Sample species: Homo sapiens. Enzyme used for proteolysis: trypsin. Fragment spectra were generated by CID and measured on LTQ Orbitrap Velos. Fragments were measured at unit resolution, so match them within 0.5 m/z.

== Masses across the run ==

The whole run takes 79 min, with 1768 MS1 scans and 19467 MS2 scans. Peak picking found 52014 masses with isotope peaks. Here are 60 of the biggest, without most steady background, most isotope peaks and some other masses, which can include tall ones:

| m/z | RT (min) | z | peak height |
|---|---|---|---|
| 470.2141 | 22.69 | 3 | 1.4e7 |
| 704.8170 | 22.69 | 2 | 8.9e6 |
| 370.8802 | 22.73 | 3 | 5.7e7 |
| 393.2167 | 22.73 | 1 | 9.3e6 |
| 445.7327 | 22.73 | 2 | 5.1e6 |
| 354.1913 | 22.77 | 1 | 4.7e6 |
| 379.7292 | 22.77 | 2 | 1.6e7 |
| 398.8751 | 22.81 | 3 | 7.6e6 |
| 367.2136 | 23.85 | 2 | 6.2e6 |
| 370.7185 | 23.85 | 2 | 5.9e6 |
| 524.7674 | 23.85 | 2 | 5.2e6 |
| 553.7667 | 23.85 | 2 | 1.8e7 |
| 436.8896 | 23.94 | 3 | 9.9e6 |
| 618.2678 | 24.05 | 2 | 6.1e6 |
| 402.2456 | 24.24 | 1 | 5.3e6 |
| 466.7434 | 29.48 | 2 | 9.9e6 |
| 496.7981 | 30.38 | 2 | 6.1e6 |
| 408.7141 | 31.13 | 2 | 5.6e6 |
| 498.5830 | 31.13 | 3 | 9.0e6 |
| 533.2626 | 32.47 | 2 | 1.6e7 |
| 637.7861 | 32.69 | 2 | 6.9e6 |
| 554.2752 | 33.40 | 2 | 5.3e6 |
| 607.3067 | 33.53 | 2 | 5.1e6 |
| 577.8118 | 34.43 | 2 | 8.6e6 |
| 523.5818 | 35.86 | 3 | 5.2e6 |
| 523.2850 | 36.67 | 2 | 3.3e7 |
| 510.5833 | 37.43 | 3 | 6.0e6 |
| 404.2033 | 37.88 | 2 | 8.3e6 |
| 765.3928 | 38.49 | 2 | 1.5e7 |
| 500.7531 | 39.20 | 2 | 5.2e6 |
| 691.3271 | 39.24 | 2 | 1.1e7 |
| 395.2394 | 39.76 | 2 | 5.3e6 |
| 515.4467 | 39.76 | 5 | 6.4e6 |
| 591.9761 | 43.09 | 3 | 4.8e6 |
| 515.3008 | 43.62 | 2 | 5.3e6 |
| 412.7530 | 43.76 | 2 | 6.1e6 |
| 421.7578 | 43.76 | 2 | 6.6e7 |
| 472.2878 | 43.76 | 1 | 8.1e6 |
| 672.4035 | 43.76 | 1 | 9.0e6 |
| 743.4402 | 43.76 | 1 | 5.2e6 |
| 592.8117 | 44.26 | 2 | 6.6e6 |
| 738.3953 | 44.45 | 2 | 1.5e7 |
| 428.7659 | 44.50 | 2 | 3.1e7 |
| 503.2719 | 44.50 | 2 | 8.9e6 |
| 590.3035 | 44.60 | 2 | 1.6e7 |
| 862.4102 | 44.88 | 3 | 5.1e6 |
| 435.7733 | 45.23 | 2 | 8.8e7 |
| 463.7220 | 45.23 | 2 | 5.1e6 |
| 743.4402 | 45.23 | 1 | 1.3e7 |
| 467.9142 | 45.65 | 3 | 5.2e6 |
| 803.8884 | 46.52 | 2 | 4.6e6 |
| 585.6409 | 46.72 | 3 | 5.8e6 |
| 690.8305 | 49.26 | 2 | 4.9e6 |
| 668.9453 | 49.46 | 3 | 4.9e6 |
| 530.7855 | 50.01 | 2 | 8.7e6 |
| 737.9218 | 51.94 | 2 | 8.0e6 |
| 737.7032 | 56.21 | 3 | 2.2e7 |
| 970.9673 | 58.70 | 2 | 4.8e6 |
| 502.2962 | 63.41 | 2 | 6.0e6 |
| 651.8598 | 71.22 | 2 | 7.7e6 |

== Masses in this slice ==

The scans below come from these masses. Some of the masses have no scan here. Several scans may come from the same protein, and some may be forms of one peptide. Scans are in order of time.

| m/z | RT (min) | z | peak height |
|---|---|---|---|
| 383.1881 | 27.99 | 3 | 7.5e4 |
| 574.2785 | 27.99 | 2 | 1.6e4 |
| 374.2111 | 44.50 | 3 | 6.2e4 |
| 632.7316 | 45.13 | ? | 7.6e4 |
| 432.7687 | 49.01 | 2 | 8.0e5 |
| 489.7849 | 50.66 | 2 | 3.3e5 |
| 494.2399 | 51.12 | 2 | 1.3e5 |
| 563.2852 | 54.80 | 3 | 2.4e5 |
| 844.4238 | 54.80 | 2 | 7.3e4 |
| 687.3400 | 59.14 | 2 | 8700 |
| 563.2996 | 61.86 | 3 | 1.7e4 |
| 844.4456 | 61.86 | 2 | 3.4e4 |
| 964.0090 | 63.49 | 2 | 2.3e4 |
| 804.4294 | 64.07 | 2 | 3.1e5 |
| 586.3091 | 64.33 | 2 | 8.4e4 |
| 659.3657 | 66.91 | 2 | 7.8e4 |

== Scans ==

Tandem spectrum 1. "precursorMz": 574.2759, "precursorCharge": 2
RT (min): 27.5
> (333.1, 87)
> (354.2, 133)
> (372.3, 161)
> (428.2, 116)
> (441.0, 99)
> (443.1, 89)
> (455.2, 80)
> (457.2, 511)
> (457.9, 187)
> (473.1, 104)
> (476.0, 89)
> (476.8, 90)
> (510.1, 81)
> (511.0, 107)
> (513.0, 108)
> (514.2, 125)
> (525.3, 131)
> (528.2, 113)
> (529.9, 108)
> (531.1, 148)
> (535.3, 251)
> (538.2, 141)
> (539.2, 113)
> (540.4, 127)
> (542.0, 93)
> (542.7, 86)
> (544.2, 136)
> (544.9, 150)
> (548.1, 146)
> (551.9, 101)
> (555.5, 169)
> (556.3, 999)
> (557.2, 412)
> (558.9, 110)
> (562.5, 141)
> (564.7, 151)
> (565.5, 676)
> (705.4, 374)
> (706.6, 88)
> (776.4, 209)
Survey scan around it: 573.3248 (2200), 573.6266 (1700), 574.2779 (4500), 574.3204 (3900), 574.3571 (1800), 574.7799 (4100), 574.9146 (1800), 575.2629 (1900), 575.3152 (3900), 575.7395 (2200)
Shortlist:
1. AYHAGLSDSAR - confident
Protein: RecQ-like DNA helicase BLM (BLM, P54132)
Peaks accounted for: 333.1 [y3], 354.2 [b3-H2O], 372.3 [b3], 443.1 [b4], 457.2 [y9++], 535.3 [y5], 565.5 [precursor-H2O++], 705.4 [y7], 706.6 [y7 iso1], 776.4 [y8]

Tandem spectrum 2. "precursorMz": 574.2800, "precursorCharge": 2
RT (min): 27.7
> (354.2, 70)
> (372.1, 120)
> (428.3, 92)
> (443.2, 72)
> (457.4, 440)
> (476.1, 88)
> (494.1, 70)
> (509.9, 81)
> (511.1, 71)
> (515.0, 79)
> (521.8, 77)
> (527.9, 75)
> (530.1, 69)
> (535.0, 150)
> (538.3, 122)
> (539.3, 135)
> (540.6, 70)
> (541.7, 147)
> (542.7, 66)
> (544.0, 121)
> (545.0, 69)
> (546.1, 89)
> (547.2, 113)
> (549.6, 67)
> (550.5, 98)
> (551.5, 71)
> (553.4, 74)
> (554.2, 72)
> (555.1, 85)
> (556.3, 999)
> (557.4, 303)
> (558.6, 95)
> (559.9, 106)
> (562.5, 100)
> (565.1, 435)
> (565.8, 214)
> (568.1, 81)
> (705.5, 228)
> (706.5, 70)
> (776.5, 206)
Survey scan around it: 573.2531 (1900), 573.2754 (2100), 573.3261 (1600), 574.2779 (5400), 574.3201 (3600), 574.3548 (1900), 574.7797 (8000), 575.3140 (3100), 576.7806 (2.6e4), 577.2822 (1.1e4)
Same precursor as scan 1 and at about the same time. Recurring here: that scan's b3, b4, y5, y7, y8 and y9++.
Shortlist:
1. AYHAGLSDSAR - confident
Protein: RecQ-like DNA helicase BLM (BLM, P54132)
Peaks accounted for: 354.2 [b3-H2O], 372.1 [b3], 443.2 [b4], 457.4 [y9++], 535.0 [y5], 565.1 [precursor-H2O++], 705.5 [y7], 706.5 [y7 iso1], 776.5 [y8]

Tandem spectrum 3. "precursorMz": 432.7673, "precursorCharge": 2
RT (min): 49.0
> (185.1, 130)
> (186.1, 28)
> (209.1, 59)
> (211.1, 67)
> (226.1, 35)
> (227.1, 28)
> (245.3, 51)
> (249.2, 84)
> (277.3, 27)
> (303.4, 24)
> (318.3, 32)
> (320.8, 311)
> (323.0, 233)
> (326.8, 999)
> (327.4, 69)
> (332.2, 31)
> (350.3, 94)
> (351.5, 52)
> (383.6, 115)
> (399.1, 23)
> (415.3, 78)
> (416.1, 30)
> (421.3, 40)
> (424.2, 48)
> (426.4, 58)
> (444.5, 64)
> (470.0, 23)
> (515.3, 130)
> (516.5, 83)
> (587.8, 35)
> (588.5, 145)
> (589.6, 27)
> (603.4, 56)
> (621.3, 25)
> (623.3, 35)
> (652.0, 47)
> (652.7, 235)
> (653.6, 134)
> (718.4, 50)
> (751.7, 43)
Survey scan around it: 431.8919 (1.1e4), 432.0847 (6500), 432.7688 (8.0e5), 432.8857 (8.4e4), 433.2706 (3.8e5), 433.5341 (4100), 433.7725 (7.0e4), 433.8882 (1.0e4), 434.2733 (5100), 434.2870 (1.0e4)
Shortlist:
1. VIHASLPK - confident
Protein: RecQ-like DNA helicase BLM (BLM, P54132)
Peaks accounted for: 185.1 [a2], 226.1 [y2-H2O], 249.2 [y5-H2O++], 326.8 [y6++], 332.2 [b3-H2O], 350.3 [b3], 383.6 [y7++], 421.3 [b4], 515.3 [y5], 603.4 [b6-H2O], 621.3 [b6], 652.7 [y6], 718.4 [b7]

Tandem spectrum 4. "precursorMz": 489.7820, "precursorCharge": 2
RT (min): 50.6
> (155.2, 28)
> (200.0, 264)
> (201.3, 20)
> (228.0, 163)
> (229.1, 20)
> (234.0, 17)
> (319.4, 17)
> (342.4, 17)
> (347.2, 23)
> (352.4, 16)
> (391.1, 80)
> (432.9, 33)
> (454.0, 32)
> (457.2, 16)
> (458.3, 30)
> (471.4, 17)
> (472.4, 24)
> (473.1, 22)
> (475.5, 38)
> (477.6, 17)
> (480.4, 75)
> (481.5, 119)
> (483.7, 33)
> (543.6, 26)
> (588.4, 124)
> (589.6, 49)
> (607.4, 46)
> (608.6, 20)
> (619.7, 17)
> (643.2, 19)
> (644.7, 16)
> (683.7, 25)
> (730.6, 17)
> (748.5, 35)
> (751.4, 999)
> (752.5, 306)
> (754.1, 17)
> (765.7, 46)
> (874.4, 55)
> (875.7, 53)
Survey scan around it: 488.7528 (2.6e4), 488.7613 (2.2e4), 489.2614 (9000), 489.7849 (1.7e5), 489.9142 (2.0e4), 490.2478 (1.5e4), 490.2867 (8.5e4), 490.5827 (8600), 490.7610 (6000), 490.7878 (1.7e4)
Shortlist:
1. NIYLQLSK - confident
Protein: RecQ-like DNA helicase BLM (BLM, P54132)
Peaks accounted for: 200.0 [a2], 228.0 [b2], 347.2 [y3], 391.1 [b3], 432.9 [y7++], 458.3 [y4-NH3], 475.5 [y4], 588.4 [y5], 589.6 [y5 iso1], 751.4 [y6], 752.5 [y6 iso1]

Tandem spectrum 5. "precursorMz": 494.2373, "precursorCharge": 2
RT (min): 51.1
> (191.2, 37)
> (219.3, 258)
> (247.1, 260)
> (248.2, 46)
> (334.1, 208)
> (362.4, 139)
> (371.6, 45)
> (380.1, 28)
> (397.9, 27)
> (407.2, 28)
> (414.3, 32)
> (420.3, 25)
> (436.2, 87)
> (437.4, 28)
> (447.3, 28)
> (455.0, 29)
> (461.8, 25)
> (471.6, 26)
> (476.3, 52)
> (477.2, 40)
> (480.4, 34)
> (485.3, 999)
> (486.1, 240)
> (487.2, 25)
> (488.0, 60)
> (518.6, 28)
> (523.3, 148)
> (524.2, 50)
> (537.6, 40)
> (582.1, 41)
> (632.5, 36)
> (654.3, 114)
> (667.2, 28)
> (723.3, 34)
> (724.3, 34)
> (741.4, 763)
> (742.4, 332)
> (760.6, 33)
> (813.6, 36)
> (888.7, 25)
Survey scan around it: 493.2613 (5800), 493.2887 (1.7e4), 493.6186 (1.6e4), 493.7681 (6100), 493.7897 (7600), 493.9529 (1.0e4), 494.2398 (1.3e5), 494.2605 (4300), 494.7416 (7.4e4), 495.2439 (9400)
Shortlist:
1. VFSMSFNR - confident
Protein: RecQ-like DNA helicase BLM (BLM, P54132)
Peaks accounted for: 219.3 [a2], 247.1 [b2], 334.1 [b3], 362.4 [y6-H2O++], 436.2 [y3], 437.4 [y3 iso1], 447.3 [b4-H2O], 485.3 [precursor-H2O++], 523.3 [y4], 654.3 [y5], 723.3 [y6-H2O], 741.4 [y6], 742.4 [y6 iso1]

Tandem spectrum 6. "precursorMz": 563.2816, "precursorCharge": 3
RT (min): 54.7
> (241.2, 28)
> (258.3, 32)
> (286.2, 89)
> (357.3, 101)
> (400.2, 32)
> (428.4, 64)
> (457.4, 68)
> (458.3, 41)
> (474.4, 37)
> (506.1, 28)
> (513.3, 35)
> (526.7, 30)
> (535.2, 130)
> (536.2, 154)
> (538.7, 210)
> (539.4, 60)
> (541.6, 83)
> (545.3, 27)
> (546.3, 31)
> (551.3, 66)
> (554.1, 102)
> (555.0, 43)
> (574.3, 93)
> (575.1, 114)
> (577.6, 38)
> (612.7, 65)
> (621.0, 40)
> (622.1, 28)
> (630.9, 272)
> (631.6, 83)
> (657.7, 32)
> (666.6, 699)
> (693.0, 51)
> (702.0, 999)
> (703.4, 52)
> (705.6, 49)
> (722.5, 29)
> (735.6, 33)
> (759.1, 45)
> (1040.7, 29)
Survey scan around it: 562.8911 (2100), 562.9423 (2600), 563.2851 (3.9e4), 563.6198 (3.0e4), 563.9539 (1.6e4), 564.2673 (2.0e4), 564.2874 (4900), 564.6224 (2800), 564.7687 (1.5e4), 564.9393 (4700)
Shortlist:
1. DGLAALAYHAGLSDSAR - confident
Protein: RecQ-like DNA helicase BLM (BLM, P54132)
Peaks accounted for: 258.3 [a3], 286.2 [b3], 357.3 [b4], 428.4 [b5], 535.2 [y5], 538.7 [y10++], 541.6 [b6], 574.3 [y11++], 577.6 [b12++], 621.0 [b13++], 630.9 [y12++], 666.6 [y13++], 702.0 [y14++], 705.6 [y7], 1040.7 [b11]

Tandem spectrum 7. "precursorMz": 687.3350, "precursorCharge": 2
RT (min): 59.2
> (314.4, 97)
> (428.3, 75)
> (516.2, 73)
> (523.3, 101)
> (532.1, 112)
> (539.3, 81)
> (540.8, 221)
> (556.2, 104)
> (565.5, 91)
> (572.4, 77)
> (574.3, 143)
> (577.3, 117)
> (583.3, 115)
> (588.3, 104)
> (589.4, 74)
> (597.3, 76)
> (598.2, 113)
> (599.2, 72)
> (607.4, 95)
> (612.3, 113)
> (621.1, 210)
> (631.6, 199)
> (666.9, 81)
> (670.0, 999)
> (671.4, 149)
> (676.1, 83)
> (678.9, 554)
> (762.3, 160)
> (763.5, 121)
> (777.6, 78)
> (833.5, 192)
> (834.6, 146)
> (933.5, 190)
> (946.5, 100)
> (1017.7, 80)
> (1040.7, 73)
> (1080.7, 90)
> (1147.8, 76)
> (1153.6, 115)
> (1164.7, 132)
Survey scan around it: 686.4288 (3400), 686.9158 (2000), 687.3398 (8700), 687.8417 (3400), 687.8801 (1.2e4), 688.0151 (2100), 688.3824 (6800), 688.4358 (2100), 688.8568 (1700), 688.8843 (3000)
Compared with scan 6, this peptide measures about 314.17 Da lighter. The peaks in common include that scan's b5, b11 and b12++.
Shortlist:
1. DGLAALAYHAGLSD - confident
Protein: RecQ-like DNA helicase BLM (BLM, P54132)
Peaks accounted for: 428.3 [b5], 523.3 [b6-H2O], 577.3 [b12++], 612.3 [b7], 762.3 [y7], 946.5 [y9], 1040.7 [b11], 1153.6 [b12]

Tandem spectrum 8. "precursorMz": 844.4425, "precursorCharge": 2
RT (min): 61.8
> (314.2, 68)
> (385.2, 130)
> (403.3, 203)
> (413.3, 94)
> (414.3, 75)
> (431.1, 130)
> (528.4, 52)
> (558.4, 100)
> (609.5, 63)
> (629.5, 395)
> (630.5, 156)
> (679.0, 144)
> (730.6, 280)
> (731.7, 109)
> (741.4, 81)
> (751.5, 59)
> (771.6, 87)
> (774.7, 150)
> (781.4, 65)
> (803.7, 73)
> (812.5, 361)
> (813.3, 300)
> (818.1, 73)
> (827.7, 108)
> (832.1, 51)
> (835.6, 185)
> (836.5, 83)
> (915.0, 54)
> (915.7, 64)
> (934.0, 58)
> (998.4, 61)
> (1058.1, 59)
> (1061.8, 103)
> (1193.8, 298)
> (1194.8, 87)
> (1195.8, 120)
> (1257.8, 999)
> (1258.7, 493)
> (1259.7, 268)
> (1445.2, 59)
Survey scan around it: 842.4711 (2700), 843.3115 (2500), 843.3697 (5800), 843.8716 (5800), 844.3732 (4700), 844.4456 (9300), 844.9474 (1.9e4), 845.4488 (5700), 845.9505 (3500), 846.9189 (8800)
Shortlist:
1. FPSVPVM[Oxidation]ALTATANPR - confident
Protein: RecQ-like DNA helicase BLM (BLM, P54132)
Peaks accounted for: 314.2 [b3-H2O], 403.3 [a4], 413.3 [b4-H2O], 431.1 [b4], 528.4 [b5], 558.4 [y5], 609.5 [b6-H2O], 629.5 [y6], 630.5 [y6 iso1], 679.0 [y13++], 730.6 [y7], 731.7 [y7 iso1], 774.7 [b7], 827.7 [b8-H2O], 835.6 [precursor-H2O++], 1061.8 [y10], 1257.8 [y12], 1258.7 [y12 iso1]

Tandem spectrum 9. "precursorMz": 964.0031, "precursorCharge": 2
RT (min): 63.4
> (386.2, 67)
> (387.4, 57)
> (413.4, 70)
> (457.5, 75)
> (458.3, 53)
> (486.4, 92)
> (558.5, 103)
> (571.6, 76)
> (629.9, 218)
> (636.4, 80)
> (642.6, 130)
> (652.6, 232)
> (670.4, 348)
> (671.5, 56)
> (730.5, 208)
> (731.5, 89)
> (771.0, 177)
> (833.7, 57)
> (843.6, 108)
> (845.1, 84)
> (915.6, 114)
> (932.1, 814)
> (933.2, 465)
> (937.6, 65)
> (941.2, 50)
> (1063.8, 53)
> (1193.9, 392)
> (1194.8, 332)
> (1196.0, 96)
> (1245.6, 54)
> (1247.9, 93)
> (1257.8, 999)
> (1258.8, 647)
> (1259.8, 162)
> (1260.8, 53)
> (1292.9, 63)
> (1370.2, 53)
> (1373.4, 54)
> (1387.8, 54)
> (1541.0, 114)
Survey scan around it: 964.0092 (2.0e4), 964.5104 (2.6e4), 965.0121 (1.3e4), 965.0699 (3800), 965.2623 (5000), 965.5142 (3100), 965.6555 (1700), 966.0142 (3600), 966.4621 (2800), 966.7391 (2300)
Relative to scan 8, this peptide measures about 239.12 Da heavier. Recurring here: that scan's y5, y7 and y12. Shifted by that mass: that scan's b4 to 670.4 (b6 here).
Shortlist:
1. [Gln->pyro-Glu]-QKFPSVPVM[Oxidation]ALTATANPR - probable
Protein: RecQ-like DNA helicase BLM (BLM, P54132)
Peaks accounted for: 386.2 [y3], 457.5 [y4], 558.5 [y5], 571.6 [b5], 642.6 [a6], 652.6 [b6-H2O], 670.4 [b6], 671.5 [b6 iso1], 730.5 [y7], 731.5 [y7 iso1], 771.0 [y15++], 843.6 [y8], 1257.8 [y12], 1258.8 [y12 iso1], 1541.0 [y15]

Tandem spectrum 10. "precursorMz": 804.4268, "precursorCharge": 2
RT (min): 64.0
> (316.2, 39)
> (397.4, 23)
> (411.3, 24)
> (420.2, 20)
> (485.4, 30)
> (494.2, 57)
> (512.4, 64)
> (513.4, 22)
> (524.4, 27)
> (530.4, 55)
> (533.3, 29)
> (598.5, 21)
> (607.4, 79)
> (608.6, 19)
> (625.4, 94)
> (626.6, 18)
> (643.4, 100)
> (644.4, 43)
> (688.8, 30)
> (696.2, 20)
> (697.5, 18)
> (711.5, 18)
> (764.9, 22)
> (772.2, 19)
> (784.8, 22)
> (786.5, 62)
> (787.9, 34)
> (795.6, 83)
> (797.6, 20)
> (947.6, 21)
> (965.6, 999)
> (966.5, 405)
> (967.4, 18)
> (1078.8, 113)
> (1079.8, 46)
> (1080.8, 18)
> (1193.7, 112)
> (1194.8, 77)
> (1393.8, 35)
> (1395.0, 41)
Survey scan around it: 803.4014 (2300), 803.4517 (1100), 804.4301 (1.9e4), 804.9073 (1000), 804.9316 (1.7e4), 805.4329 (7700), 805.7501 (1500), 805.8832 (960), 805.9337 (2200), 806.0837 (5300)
Shortlist:
1. LTSLDIPATYLTGDK - confident
Protein: RecQ-like DNA helicase BLM (BLM, P54132)
Peaks accounted for: 397.4 [b4-H2O], 512.4 [b5-H2O], 530.4 [b5], 533.3 [y5], 625.4 [b6-H2O], 643.4 [b6], 644.4 [b6 iso1], 795.6 [precursor-H2O++], 797.6 [y7], 947.6 [y9-H2O], 965.6 [y9], 966.5 [y9 iso1], 1078.8 [y10], 1079.8 [y10 iso1], 1193.7 [y11], 1194.8 [y11 iso1], 1393.8 [y13]

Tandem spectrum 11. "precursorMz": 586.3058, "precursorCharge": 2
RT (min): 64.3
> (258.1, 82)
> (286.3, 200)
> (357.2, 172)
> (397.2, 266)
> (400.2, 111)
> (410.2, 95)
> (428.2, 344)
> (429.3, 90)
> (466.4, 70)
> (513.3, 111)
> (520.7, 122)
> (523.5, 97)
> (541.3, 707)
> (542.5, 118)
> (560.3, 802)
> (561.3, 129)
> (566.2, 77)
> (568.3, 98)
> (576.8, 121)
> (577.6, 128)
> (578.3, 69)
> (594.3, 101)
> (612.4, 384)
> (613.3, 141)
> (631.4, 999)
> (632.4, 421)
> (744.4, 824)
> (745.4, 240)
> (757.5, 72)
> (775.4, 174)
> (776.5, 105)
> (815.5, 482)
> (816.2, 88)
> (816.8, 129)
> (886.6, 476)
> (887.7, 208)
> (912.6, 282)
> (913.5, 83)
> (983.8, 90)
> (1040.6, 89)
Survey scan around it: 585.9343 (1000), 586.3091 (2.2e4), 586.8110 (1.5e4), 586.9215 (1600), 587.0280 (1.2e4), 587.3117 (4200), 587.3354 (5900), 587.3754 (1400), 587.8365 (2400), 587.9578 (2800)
Against scan 7, this peptide measures about 202.06 Da lighter. Shared peaks include that scan's b5, b7 and b11. Shifted by that mass: that scan's y7 to 560.3 (y5 here), y9 to 744.4 (y7 here).
Shortlist:
1. DGLAALAYHAGL - confident
Protein: RecQ-like DNA helicase BLM (BLM, P54132)
Peaks accounted for: 258.1 [a3], 286.3 [b3], 357.2 [b4], 397.2 [y4], 400.2 [a5], 410.2 [b5-H2O], 428.2 [b5], 429.3 [b5 iso1], 513.3 [a6], 541.3 [b6], 542.5 [b6 iso1], 560.3 [y5], 561.3 [y5 iso1], 577.6 [precursor-H2O++], 578.3 [precursor-NH3++], 594.3 [b7-H2O], 612.4 [b7], 613.3 [b7 iso1], 631.4 [y6], 632.4 [y6 iso1], 744.4 [y7], 745.4 [y7 iso1], 757.5 [b8-H2O], 775.4 [b8], 776.5 [b8 iso1], 815.5 [y8], 886.6 [y9], 887.7 [y9 iso1], 912.6 [b9], 913.5 [b9 iso1], 1040.6 [b11]

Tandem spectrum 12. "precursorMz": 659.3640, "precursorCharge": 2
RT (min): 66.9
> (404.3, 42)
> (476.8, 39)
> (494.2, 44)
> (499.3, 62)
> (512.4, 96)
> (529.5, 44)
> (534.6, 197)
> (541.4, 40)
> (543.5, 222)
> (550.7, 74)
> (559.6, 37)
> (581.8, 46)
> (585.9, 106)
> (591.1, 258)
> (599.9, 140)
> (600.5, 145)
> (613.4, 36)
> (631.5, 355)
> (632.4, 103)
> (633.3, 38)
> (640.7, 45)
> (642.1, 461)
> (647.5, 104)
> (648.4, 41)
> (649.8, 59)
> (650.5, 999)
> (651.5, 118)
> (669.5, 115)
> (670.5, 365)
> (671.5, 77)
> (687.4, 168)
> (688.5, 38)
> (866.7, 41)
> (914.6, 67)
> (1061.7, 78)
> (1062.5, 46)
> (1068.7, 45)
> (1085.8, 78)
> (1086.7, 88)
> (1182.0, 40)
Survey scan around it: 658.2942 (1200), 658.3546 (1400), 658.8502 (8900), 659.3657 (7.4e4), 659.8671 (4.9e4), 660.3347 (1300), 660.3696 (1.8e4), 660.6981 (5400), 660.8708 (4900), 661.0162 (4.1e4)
Shortlist:
1. QKFPSVPVMALT - confident
Protein: RecQ-like DNA helicase BLM (BLM, P54132)
Peaks accounted for: 404.3 [b3], 543.5 [b10++], 599.9 [b11++], 613.4 [y6-H2O], 631.5 [y6], 632.4 [y6 iso1], 650.5 [precursor-H2O++], 669.5 [b6-H2O], 670.5 [b6-NH3], 671.5 [b6-NH3 iso1], 687.4 [b6], 688.5 [b6 iso1], 866.7 [b8-NH3], 914.6 [y9], 1061.7 [y10], 1062.5 [y10 iso1], 1068.7 [b10-NH3], 1085.8 [b10]

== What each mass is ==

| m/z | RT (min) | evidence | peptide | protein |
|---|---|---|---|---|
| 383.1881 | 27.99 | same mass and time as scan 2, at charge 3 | AYHAGLSDSAR | BLM |
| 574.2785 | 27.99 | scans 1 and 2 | AYHAGLSDSAR | BLM |
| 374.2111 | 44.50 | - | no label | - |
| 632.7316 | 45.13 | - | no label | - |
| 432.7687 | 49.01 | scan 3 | VIHASLPK | BLM |
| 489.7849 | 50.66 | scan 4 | NIYLQLSK | BLM |
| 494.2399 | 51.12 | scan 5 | VFSMSFNR | BLM |
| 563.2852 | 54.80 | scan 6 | DGLAALAYHAGLSDSAR | BLM |
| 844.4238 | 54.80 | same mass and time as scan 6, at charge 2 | DGLAALAYHAGLSDSAR | BLM |
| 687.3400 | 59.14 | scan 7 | DGLAALAYHAGLSD | BLM |
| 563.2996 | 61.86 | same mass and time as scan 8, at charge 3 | FPSVPVM[Oxidation]ALTATANPR | BLM |
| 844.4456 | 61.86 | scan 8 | FPSVPVM[Oxidation]ALTATANPR | BLM |
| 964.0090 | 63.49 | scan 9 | [Gln->pyro-Glu]-QKFPSVPVM[Oxidation]ALTATANPR | BLM |
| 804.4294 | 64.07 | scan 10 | LTSLDIPATYLTGDK | BLM |
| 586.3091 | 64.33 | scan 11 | DGLAALAYHAGL | BLM |
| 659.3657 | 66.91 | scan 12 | QKFPSVPVMALT | BLM |

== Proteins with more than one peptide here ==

- Scans 1, 2, 3, 4, 5, 6, 7, 8, 9, 10, 11 and 12: 11 peptides of RecQ-like DNA helicase BLM (BLM, P54132). These scans cover residues 727-741, 748-755, 819-836, 852-859, 911-927 and 961-968 of its 1417 residues.